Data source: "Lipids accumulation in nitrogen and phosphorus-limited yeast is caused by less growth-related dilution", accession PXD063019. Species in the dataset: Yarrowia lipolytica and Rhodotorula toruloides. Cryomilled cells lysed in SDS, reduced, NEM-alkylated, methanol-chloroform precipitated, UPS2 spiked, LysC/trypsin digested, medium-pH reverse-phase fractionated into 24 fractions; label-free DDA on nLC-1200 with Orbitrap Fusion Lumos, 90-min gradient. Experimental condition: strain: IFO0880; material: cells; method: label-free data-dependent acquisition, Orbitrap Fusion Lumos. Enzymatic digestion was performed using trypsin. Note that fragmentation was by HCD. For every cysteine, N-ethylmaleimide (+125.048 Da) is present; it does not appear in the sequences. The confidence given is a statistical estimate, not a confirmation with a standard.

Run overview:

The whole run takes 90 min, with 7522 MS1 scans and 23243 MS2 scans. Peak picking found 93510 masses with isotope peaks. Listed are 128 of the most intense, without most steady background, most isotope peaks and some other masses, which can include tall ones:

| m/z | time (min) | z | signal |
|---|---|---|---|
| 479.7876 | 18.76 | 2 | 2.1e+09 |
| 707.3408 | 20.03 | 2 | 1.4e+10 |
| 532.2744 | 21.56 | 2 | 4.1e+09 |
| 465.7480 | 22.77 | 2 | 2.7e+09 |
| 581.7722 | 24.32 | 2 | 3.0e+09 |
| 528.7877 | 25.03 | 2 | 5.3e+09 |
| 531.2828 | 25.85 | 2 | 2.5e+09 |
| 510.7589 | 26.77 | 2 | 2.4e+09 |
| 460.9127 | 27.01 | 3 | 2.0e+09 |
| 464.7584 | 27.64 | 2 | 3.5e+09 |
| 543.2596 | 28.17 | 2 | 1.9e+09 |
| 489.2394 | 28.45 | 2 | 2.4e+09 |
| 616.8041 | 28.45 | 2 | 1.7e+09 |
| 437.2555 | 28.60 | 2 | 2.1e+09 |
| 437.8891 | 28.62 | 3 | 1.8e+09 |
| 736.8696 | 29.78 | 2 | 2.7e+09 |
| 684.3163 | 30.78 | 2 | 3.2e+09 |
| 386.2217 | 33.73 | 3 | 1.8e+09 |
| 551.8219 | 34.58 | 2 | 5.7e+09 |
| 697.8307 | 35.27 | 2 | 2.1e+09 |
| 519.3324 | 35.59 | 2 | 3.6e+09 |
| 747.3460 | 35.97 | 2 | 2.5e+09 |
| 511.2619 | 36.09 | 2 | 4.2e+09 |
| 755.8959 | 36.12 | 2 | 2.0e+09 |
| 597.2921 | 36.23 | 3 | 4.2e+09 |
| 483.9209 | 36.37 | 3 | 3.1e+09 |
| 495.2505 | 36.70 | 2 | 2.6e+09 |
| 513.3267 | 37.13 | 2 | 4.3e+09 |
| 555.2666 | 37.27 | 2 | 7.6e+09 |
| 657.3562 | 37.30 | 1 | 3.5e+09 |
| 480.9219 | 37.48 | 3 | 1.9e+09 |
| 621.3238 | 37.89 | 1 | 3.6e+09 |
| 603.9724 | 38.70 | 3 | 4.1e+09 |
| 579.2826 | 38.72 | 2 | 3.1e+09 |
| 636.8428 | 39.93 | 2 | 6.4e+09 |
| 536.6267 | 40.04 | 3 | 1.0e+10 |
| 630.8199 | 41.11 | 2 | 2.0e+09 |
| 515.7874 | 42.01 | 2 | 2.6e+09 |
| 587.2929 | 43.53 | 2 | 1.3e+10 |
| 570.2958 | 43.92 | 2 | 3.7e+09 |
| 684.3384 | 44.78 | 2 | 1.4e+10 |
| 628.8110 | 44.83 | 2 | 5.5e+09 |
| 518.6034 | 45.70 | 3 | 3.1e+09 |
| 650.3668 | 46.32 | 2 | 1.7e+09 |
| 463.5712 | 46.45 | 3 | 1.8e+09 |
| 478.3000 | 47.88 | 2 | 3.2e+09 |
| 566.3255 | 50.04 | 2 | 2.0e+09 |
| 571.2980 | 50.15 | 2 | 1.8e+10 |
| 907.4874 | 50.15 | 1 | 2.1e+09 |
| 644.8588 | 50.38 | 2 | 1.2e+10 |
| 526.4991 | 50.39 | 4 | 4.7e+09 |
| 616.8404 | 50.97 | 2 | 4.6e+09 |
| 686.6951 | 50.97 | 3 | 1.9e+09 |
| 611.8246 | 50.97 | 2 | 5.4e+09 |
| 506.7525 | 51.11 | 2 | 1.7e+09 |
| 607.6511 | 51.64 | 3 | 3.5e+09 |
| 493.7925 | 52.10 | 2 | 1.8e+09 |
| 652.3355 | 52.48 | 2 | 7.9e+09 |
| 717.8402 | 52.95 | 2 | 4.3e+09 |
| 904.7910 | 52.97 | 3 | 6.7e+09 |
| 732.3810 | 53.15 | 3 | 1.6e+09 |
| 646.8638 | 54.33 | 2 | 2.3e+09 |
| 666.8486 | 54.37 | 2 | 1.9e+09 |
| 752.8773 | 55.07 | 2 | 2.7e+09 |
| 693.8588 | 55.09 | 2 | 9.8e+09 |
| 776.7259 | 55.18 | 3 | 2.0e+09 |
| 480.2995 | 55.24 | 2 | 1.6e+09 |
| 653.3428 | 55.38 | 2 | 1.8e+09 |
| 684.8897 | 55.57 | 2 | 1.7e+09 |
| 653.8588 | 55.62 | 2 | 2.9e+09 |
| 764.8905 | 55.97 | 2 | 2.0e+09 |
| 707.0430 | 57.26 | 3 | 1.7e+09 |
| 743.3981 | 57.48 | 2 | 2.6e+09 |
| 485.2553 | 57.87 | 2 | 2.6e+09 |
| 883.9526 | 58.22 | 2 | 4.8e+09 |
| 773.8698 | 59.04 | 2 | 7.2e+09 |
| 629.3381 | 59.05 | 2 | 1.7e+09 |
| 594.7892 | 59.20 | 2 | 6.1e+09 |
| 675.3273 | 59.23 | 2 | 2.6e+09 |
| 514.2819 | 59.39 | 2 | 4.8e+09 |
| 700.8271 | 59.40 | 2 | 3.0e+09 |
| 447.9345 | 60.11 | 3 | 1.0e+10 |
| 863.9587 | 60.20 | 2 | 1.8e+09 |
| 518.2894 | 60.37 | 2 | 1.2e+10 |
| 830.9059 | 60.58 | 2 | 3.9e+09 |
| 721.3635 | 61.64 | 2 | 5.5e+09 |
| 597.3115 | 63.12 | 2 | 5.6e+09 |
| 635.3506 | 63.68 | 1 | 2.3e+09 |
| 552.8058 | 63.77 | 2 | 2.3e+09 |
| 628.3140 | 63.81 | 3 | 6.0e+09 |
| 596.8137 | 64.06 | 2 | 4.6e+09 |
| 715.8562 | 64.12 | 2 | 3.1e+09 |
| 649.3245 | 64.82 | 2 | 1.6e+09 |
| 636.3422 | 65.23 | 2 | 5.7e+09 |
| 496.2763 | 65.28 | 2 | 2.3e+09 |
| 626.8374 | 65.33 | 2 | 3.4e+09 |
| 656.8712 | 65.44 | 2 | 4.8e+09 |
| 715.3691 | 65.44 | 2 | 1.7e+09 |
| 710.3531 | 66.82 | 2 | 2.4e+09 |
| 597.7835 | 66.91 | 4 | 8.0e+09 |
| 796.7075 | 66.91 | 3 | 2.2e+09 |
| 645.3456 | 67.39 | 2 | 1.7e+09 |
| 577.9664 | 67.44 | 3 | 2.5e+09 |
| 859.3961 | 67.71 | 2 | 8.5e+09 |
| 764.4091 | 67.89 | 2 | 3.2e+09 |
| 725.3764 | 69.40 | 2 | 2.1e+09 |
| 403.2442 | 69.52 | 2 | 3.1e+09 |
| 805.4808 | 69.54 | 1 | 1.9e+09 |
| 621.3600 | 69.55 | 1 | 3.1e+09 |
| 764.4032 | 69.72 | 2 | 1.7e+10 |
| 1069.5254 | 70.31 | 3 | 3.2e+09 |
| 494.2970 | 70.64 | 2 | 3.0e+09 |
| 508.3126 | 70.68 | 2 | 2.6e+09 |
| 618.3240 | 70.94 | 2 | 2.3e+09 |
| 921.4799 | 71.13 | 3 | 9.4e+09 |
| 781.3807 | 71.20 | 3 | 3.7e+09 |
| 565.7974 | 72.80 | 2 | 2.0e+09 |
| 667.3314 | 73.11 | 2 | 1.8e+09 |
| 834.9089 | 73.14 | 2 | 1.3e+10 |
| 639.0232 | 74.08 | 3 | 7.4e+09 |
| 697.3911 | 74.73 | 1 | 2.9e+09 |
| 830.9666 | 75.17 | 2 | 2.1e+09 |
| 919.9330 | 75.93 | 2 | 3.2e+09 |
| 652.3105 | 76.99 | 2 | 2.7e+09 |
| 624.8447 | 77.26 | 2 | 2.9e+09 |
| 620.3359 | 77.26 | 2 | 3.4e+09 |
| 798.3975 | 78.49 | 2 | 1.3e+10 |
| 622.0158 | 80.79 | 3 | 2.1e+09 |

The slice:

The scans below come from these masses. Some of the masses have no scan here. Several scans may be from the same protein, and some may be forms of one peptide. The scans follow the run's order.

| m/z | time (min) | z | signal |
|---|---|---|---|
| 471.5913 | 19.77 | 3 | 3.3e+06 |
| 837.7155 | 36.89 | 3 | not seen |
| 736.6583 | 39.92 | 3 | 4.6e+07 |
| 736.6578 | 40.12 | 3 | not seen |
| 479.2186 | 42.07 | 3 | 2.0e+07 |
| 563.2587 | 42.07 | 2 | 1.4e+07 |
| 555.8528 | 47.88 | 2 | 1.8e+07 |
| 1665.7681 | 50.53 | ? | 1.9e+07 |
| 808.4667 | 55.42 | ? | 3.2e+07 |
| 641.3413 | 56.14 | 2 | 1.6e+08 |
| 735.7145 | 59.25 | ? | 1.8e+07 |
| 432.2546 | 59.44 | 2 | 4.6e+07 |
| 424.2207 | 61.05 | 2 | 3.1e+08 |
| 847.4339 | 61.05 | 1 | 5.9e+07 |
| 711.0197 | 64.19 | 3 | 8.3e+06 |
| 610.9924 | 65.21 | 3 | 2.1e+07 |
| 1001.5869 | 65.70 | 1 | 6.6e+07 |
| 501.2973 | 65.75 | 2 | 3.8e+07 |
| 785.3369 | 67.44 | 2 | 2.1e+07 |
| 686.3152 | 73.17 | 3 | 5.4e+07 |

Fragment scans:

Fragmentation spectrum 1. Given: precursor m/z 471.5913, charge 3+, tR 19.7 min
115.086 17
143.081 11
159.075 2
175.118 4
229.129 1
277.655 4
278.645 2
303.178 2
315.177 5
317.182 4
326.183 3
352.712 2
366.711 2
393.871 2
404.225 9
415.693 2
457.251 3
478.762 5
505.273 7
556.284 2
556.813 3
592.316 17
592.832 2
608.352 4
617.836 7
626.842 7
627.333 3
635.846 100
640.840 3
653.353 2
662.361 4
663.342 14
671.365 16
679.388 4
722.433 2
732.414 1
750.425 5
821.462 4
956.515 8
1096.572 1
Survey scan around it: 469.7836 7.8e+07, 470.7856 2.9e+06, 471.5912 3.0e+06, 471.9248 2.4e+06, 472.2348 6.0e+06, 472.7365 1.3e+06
Match: AASARPPVASTSAAR (very high, 99%)
Peak assignments: {"a2": 115.086, "b2": 143.081, "internal-AS": 159.075, "y1": 175.118, "b5++": 229.129, "b6++": 277.655, "internal-SAR": 315.177, "b7++": 326.183, "b8-H2O++": 366.711, "y4": 404.225, "b5": 457.251, "y10++": 478.762, "y5": 505.273, "y11++": 556.813, "y13-H2O++": 626.842, "y13-NH3++": 627.333, "y13++": 635.846, "y14-H2O++": 662.361, "y7": 663.342, "y14++": 671.365, "a8": 722.433, "b8-H2O": 732.414, "b8": 750.425, "b9": 821.462, "y10": 956.515, "b12": 1096.572}

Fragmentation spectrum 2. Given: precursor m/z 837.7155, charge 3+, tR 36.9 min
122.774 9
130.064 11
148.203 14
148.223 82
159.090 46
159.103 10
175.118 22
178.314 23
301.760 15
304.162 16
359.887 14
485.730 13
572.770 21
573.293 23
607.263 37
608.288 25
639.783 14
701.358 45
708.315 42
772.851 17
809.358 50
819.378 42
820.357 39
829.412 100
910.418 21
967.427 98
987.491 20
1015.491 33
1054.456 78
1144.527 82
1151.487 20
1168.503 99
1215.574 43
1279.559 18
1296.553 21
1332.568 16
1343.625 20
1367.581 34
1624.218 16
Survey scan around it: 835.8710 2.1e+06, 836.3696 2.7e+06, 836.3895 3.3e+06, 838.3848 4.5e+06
Match: SRSELQQWEAQNSGTTTSSEER (very high, 99%)
Peak assignments: {"W immonium": 159.090, "y1": 175.118, "y2": 304.162, "b9++": 572.770, "b5": 573.293, "y5": 607.263, "b10++": 608.288, "y12-H2O++": 639.783, "b6": 701.358, "y6": 708.315, "b13++": 772.851, "y7": 809.358, "b7": 829.412, "y8": 910.418, "y9": 967.427, "a8": 987.491, "b8": 1015.491, "y10": 1054.456, "b9": 1144.527, "y11-NH3": 1151.487, "y11": 1168.503, "b10": 1215.574, "y12": 1296.553, "b11": 1343.625, "y13": 1367.581}

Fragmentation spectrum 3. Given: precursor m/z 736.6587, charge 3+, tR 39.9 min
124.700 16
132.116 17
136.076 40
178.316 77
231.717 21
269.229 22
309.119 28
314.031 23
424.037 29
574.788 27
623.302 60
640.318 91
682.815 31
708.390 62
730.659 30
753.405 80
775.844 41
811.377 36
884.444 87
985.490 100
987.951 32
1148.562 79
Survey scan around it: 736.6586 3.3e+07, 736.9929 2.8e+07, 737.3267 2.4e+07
Match: QSQNEAGEN[Deamidated]TYTMLAQHER (high, 85%)
Peak assignments: {"Y immonium": 136.076, "y9++": 574.788, "y5-NH3": 623.302, "y5": 640.318, "y11++": 682.815, "precursor-H2O+++": 730.659, "y6": 753.405, "y13++": 775.844, "y14++": 811.377, "y7": 884.444, "y8": 985.490, "y17-H2O++": 987.951, "y9": 1148.562}

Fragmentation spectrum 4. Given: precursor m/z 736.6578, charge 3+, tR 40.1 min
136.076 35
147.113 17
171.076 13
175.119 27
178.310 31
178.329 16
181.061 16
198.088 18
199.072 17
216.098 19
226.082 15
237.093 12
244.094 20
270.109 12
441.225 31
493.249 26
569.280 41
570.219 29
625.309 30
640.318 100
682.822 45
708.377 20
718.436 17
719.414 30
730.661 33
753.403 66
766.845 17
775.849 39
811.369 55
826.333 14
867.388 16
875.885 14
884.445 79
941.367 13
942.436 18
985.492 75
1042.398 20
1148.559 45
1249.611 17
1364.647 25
The same precursor as scan 3 and at about the same time. Recurring here: scan 3's y5, y6, y7, y8, y9, y11++, y13++ and y14++.
Match: QSQNEAGEN[Deamidated]TYTMLAQHER (very high, 99%)
Peak assignments: {"Y immonium": 136.076, "y1": 175.119, "b2-H2O": 198.088, "b2-NH3": 199.072, "b2": 216.098, "internal-NE-H2O": 226.082, "internal-NE": 244.094, "y3": 441.225, "y8++": 493.249, "y4": 569.280, "b5-NH3": 570.219, "y10++": 625.309, "y5": 640.318, "y11++": 682.822, "precursor-H2O+++": 730.661, "y6": 753.403, "y13-H2O++": 766.845, "y13++": 775.849, "y14++": 811.369, "b8-H2O": 826.333, "y15-NH3++": 867.388, "y15++": 875.885, "y7": 884.445, "b9-H2O": 941.367, "y8": 985.492, "b10-H2O": 1042.398, "y9": 1148.559, "y10": 1249.611, "y11": 1364.647}

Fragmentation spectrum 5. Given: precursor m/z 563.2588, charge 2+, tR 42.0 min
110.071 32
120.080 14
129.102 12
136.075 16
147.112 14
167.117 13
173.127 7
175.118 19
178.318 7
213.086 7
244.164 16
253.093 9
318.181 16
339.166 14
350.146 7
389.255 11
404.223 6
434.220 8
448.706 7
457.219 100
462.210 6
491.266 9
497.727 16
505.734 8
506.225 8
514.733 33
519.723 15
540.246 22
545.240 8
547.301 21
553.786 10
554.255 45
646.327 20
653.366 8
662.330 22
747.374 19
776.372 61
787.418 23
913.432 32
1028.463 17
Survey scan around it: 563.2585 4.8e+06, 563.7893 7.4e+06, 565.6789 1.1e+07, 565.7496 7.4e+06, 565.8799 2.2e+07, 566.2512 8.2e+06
Match: PDHNDLQMR (very high, 99%)
Peak assignments: {"H immonium": 110.071, "y1": 175.118, "b2": 213.086, "internal-DH": 253.093, "b3": 350.146, "y3": 434.220, "y7-NH3++": 448.706, "y7++": 457.219, "y8-NH3++": 506.225, "y8++": 514.733, "y4": 547.301, "precursor-H2O++": 554.255, "y5": 662.330, "y6": 776.372, "y7": 913.432, "y8": 1028.463}

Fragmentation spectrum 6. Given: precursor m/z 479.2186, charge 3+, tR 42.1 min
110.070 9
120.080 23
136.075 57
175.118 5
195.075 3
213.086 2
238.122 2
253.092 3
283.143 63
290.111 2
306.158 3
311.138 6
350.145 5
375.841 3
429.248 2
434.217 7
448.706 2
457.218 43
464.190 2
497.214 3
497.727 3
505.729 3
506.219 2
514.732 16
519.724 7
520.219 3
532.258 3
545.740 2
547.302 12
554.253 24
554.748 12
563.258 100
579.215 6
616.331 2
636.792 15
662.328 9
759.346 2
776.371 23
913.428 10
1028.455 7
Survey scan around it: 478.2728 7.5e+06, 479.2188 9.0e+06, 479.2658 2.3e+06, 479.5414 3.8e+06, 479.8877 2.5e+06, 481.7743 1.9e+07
Against scan 5, this peptide measures about 310.13 Da heavier. The two peak together, so the shorter may have broken off the longer in the ion source. Recurring here: scan 5's y3, y4, y5, y6, y7, y7++, y8 and y8++.
Match: YFPDHNDLQMR (very high, 99%)
Peak assignments: {"H immonium": 110.070, "F immonium": 120.080, "Y immonium": 136.075, "y1": 175.118, "internal-PD": 213.086, "internal-DH": 253.092, "a2": 283.143, "y2": 306.158, "b2": 311.138, "internal-PDH": 350.145, "y9+++": 375.841, "y3": 434.217, "y7-NH3++": 448.706, "y7++": 457.218, "internal-PDHN": 464.190, "internal-FPDH": 497.214, "y8-H2O++": 505.729, "y8-NH3++": 506.219, "y8++": 514.732, "y4": 547.302, "y9-H2O++": 554.253, "y9-NH3++": 554.748, "y9++": 563.258, "internal-PDHND": 579.215, "y10++": 636.792, "y5": 662.328, "y6-NH3": 759.346, "y6": 776.371, "y7": 913.428, "y8": 1028.455}

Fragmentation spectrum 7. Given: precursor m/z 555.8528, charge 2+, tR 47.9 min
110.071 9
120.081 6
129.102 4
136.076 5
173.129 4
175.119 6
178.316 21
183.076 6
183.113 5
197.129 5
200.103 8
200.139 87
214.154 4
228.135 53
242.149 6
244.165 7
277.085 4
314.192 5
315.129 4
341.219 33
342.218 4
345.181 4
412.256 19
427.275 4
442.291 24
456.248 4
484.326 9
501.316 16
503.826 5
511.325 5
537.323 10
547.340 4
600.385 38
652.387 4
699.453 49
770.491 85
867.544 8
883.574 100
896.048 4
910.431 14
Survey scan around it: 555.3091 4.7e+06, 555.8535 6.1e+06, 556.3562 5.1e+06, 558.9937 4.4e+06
Match: NILAVVTRPK (very high, 99%)
Peak assignments: {"y1-H2O": 129.102, "a2": 200.139, "b2": 228.135, "y2": 244.165, "b3": 341.219, "b4": 412.256, "y8++": 442.291, "y4": 501.316, "b5": 511.325, "precursor-NH3++": 547.340, "y5": 600.385, "y6": 699.453, "y7": 770.491, "b8": 867.544, "y8": 883.574}

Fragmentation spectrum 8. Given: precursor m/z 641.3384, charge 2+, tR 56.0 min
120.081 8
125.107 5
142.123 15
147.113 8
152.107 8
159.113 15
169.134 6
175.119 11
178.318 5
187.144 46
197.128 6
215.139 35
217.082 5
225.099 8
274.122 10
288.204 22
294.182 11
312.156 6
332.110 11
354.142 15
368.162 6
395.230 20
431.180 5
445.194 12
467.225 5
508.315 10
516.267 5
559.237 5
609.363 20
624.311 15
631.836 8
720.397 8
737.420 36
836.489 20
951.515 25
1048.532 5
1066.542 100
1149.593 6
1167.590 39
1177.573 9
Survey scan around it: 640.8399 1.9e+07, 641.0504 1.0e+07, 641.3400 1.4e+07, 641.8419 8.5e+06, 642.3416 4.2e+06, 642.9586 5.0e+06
Match: LTDDVQTLTFK selected as M+1 (very high, 99%)
Peak assignments: {"F immonium": 120.081, "y1": 147.113, "a2": 187.144, "b2-H2O": 197.128, "b2": 215.139, "internal-TD": 217.082, "y2": 294.182, "b3-H2O": 312.156, "internal-TDD": 332.110, "y3": 395.230, "internal-TDDV": 431.180, "b4": 445.194, "y4": 508.315, "y5": 609.363, "precursor-H2O++": 631.836, "y6-NH3": 720.397, "y6": 737.420, "y7": 836.489, "y8": 951.515, "y9-H2O": 1048.532, "y9": 1066.542, "y10": 1167.590}

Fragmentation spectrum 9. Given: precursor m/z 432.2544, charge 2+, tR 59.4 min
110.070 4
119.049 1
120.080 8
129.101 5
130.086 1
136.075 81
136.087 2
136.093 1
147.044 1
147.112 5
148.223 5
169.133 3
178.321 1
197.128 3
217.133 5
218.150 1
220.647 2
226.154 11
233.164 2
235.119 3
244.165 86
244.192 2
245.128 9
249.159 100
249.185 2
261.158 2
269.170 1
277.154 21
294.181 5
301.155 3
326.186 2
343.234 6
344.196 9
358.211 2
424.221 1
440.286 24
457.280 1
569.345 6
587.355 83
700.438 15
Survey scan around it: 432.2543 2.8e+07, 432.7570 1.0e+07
Match: YIFPVPK (very high, 99%)
Peak assignments: {"F immonium": 120.080, "y1-H2O": 129.101, "y1-NH3": 130.086, "Y immonium": 136.075, "y1": 147.112, "internal-PV-CO": 169.133, "internal-PV": 197.128, "internal-FP-CO": 217.133, "y4++": 220.647, "y2-H2O": 226.154, "internal-IF-CO": 233.164, "y2": 244.165, "internal-FP": 245.128, "a2": 249.159, "internal-IF": 261.158, "b2": 277.154, "y5++": 294.181, "y3": 343.234, "internal-FPV": 344.196, "internal-IFP": 358.211, "b3": 424.221, "y4": 440.286, "internal-IFPV": 457.280, "y5": 587.355, "y6": 700.438}

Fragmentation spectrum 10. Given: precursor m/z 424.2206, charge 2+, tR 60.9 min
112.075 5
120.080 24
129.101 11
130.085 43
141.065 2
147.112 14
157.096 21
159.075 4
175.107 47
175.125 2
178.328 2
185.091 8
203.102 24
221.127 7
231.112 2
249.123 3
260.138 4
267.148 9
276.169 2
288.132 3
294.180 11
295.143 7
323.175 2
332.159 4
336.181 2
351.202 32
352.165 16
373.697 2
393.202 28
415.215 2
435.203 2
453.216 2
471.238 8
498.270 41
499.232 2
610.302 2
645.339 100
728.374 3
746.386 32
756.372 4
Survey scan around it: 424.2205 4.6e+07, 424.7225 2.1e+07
Match: TTFFGFK (very high, 99%)
Peak assignments: {"F immonium": 120.080, "y1-H2O": 129.101, "y1-NH3": 130.085, "y1": 147.112, "a2": 175.107, "b2-H2O": 185.091, "b2": 203.102, "internal-TF-CO": 221.127, "internal-TF-H2O": 231.112, "internal-TF": 249.123, "internal-FF-CO": 267.148, "y2-H2O": 276.169, "y2": 294.180, "internal-FF": 295.143, "y5++": 323.175, "b3-H2O": 332.159, "y3": 351.202, "internal-FFG": 352.165, "y6++": 373.697, "precursor-H2O++": 415.215, "y4": 498.270, "internal-FFGF": 499.232, "y5": 645.339, "y6-H2O": 728.374, "y6": 746.386}

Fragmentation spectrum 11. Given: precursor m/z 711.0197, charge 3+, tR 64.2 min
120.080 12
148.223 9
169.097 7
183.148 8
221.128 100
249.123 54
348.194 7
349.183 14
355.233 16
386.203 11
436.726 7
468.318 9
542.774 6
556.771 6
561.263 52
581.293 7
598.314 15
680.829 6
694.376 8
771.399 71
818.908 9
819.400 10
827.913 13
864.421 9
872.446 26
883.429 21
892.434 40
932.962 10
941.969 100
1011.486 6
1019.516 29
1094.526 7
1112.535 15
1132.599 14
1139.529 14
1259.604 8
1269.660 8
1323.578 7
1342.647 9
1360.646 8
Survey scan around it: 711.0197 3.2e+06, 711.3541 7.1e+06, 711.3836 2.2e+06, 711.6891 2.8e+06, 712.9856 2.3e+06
Match: TFVEQEQHLFTPLPDSSR (very high, 99%)
Peak assignments: {"F immonium": 120.080, "a2": 221.128, "b2": 249.123, "b3": 348.194, "y3": 349.183, "y7++": 386.203, "y8++": 436.726, "b9++": 556.771, "y5": 561.263, "b11++": 680.829, "y7": 771.399, "y14-H2O++": 818.908, "y14-NH3++": 819.400, "y14++": 827.913, "y8": 872.446, "b15-NH3++": 883.429, "y15++": 892.434, "y16-H2O++": 932.962, "y16++": 941.969, "y9": 1019.516, "b9-H2O": 1094.526, "b9": 1112.535, "y10": 1132.599, "b10": 1259.604, "y11": 1269.660, "b11-H2O": 1342.647, "b11": 1360.646}

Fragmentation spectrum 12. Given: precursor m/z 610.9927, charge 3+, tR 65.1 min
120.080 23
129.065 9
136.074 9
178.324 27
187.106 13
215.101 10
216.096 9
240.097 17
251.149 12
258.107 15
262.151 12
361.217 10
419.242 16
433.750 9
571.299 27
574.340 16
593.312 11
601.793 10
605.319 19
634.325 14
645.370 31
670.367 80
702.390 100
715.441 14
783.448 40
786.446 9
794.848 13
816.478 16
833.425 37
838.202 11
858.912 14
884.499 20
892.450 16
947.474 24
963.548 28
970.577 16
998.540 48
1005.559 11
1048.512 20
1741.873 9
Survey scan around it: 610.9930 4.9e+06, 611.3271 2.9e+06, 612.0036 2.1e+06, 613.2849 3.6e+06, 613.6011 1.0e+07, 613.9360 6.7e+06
Match: REWVVLTNMGANVVSR (very high, 99%)
Peak assignments: {"internal-GA": 129.065, "internal-VS": 187.106, "internal-TN": 216.096, "y2": 262.151, "y3": 361.217, "b7-H2O++": 433.750, "b4": 571.299, "y5": 574.340, "precursor-NH3+++": 605.319, "y6": 645.370, "b5": 670.367, "y7": 702.390, "b6": 783.448, "y8": 833.425, "b7": 884.499, "y9": 947.474, "b8": 998.540, "y10": 1048.512}

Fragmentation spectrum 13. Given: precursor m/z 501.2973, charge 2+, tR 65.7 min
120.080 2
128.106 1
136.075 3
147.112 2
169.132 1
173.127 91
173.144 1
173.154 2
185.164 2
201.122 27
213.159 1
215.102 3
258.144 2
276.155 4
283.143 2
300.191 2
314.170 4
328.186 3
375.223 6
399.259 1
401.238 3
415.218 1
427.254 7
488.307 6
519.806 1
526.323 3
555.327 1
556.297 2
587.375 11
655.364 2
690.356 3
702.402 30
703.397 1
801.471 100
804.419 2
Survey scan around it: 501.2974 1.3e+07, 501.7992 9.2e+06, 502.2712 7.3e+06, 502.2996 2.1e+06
Match: SIVDVLVEK (very high, 99%)
Peak assignments: {"y1": 147.112, "a2": 173.127, "internal-IV-CO": 185.164, "b2": 201.122, "internal-IV": 213.159, "internal-VD": 215.102, "y2-H2O": 258.144, "y2": 276.155, "b3": 300.191, "internal-VDV": 314.170, "internal-IVD": 328.186, "y3": 375.223, "y7++": 401.238, "b4": 415.218, "internal-IVDV": 427.254, "y4": 488.307, "y5": 587.375, "y6": 702.402, "y7": 801.471}

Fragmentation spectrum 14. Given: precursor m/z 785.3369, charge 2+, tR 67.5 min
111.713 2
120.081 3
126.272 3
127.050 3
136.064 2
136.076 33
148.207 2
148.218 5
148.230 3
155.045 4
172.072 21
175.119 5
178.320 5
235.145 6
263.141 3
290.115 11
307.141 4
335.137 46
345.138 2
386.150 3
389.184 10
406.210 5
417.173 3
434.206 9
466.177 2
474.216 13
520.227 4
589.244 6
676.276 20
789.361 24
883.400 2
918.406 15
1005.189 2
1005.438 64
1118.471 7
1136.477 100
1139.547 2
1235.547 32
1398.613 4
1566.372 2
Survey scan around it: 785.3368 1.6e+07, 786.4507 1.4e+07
Match: GNYVMSELSDACR (very high, 99%)
Peak assignments: {"Y immonium": 136.076, "b2-NH3": 155.045, "b2": 172.072, "y1": 175.119, "internal-YV-CO": 235.145, "internal-YV": 263.141, "a3": 307.141, "b3": 335.137, "y2-NH3": 386.150, "a4": 406.210, "b4": 434.206, "y3": 474.216, "y4": 589.244, "y5": 676.276, "y6": 789.361, "y7": 918.406, "y8": 1005.438, "y9-H2O": 1118.471, "y9": 1136.477, "y10": 1235.547, "y11": 1398.613}

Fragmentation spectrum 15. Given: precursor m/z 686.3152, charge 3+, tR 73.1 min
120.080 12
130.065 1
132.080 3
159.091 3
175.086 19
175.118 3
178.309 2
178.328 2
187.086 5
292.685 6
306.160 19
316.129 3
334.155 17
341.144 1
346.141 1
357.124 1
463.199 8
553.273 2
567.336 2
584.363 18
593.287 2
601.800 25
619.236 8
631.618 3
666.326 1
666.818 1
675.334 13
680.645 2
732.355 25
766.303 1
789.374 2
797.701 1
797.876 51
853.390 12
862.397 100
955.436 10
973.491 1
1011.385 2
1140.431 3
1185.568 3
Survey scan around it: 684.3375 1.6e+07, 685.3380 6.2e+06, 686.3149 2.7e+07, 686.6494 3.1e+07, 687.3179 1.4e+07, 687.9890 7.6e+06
Match: FWEMNFPGGEYDPVGRR (very high, 99%)
Peak assignments: {"F immonium": 120.080, "W immonium": 159.091, "y1": 175.118, "y5++": 292.685, "a2": 306.160, "internal-WE": 316.129, "b2": 334.155, "internal-PGGE": 341.144, "b3": 463.199, "y10++": 553.273, "y5-NH3": 567.336, "y5": 584.363, "y11-NH3++": 593.287, "y11++": 601.800, "internal-PGGEYD": 619.236, "y12-H2O++": 666.326, "y12-NH3++": 666.818, "y12++": 675.334, "precursor-NH3+++": 680.645, "y13++": 732.355, "y14++": 797.876, "y15-H2O++": 853.390, "y15++": 862.397, "y16++": 955.436, "y8-H2O": 973.491, "y11-NH3": 1185.568}

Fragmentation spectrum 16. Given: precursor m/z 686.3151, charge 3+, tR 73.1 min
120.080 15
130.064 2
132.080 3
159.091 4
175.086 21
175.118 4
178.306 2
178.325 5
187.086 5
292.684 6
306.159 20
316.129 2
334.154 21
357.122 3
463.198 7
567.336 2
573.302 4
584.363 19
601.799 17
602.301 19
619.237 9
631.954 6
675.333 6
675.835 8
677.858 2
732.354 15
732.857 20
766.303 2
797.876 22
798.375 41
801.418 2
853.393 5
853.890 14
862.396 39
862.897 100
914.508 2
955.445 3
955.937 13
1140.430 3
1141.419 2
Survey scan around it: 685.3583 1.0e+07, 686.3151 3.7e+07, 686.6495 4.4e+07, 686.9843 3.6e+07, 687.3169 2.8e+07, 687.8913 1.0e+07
Same precursor as scan 15 and at about the same time. Shared peaks include that scan's y5, y5++, y11++, y12++, y13++, y14++, y15++ and y16++.
Match: FWEMNFPGGEYDPVGRR (very high, 99%)
Peak assignments: {"F immonium": 120.080, "W immonium": 159.091, "y1": 175.118, "y5++": 292.684, "a2": 306.159, "internal-WE": 316.129, "b2": 334.154, "b3": 463.198, "y5-NH3": 567.336, "y5": 584.363, "y11++": 601.799, "y11++ 13C": 602.301, "internal-PGGEYD": 619.237, "y12++": 675.333, "y12++ 13C": 675.835, "y13++": 732.354, "y13++ 13C": 732.857, "y14++": 797.876, "y14++ 13C": 798.375, "y15-H2O++": 853.393, "y15-NH3++": 853.890, "y15++": 862.396, "y16++": 955.445}

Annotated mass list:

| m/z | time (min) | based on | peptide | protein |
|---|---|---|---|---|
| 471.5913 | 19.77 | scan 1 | AASARPPVASTSAAR | BY PROTMAP: gi|647401265|emb|CDR47393.1| RHTO0S14e02982g1_1 [Rhodosporidium toruloides] (A0A0K3C9P1) |
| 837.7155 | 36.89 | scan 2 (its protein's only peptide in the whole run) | SRSELQQWEAQNSGTTTSSEER | Uncharacterized protein (A0A0K3CL04) (rests on one peptide) |
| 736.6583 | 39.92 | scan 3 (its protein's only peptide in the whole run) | QSQNEAGEN[Deamidated]TYTMLAQHER | RHTO0S06e07712g1_1 (A0A061AXG4) (rests on one peptide) |
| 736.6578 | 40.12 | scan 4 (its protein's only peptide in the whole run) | QSQNEAGEN[Deamidated]TYTMLAQHER | RHTO0S06e07712g1_1 (A0A061AXG4) (rests on one peptide) |
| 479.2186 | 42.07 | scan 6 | YFPDHNDLQMR | Atypical/TAF1 protein kinase (A0A0K3C6A7) |
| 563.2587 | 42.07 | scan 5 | PDHNDLQMR | Atypical/TAF1 protein kinase (A0A0K3C6A7) |
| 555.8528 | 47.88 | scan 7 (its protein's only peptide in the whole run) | NILAVVTRPK | Putative lipid metabolism-related protein (A0A0K3CEQ7) (rests on one peptide) |
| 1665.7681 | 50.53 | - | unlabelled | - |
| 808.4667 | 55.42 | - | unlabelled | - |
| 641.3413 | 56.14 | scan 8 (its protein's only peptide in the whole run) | LTDDVQTLTFK selected as M+1 | Signal recognition particle, SRP9/SRP14 subunit (A0A0K3CNB8) (rests on one peptide) |
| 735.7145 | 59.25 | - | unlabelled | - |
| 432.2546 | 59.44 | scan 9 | YIFPVPK | U3 small nucleolar ribonucleoprotein protein IMP4 (A0A511KDZ9) |
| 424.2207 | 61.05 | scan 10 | TTFFGFK | BY PROTMAP: gi|472588248|gb|EMS25720.1| iron permease FTR1 [Rhodosporidium toruloides NP11] (A0A0K3CHJ9) |
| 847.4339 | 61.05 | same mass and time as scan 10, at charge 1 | TTFFGFK | BY PROTMAP: gi|472588248|gb|EMS25720.1| iron permease FTR1 [Rhodosporidium toruloides NP11] (A0A0K3CHJ9) |
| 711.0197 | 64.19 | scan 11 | TFVEQEQHLFTPLPDSSR | BY PROTMAP: gi|342321222|gb|EGU13157.1| Nucleoporin [Rhodotorula glutinis ATCC 204091] (A0A0K3CK19) |
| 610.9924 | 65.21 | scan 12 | REWVVLTNMGANVVSR | BY PROTMAP: gi|342321222|gb|EGU13157.1| Nucleoporin [Rhodotorula glutinis ATCC 204091] (A0A0K3CK19) |
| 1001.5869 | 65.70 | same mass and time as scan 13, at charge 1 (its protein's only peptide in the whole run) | SIVDVLVEK | S-(hydroxymethyl)glutathione dehydrogenase (A0A061B927) (rests on one peptide) |
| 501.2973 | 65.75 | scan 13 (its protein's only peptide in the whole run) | SIVDVLVEK | S-(hydroxymethyl)glutathione dehydrogenase (A0A061B927) (rests on one peptide) |
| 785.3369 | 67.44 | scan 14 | GNYVMSELSDACR | U3 small nucleolar ribonucleoprotein protein IMP4 (A0A511KDZ9) |
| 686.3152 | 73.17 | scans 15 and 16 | FWEMNFPGGEYDPVGRR | BY PROTMAP: gi|647401265|emb|CDR47393.1| RHTO0S14e02982g1_1 [Rhodosporidium toruloides] (A0A0K3C9P1) |

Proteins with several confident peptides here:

- Scans 1, 15 and 16: 2 peptides of BY PROTMAP: gi|647401265|emb|CDR47393.1| RHTO0S14e02982g1_1 [Rhodosporidium toruloides] (FGENESH: predicted gene_2.623, A0A0K3C9P1). These scans cover residues 111-127 and 137-151 of its 287 residues.
- Scans 5 and 6: 2 peptides of Atypical/TAF1 protein kinase (FGENESH: predicted gene_1.38, A0A0K3C6A7). These scans cover residues 671-681 of its 1147 residues.
- Scans 9 and 14: 2 peptides of U3 small nucleolar ribonucleoprotein protein IMP4 (Rt10032_c05g2212, A0A511KDZ9). These scans cover residues 112-124 and 202-208 of its 284 residues.
- Scans 11 and 12: 2 peptides of BY PROTMAP: gi|342321222|gb|EGU13157.1| Nucleoporin [Rhodotorula glutinis ATCC 204091] (FGENESH: predicted gene_12.65, A0A0K3CK19). These scans cover residues 1105-1120 and 1290-1307 of its 1940 residues.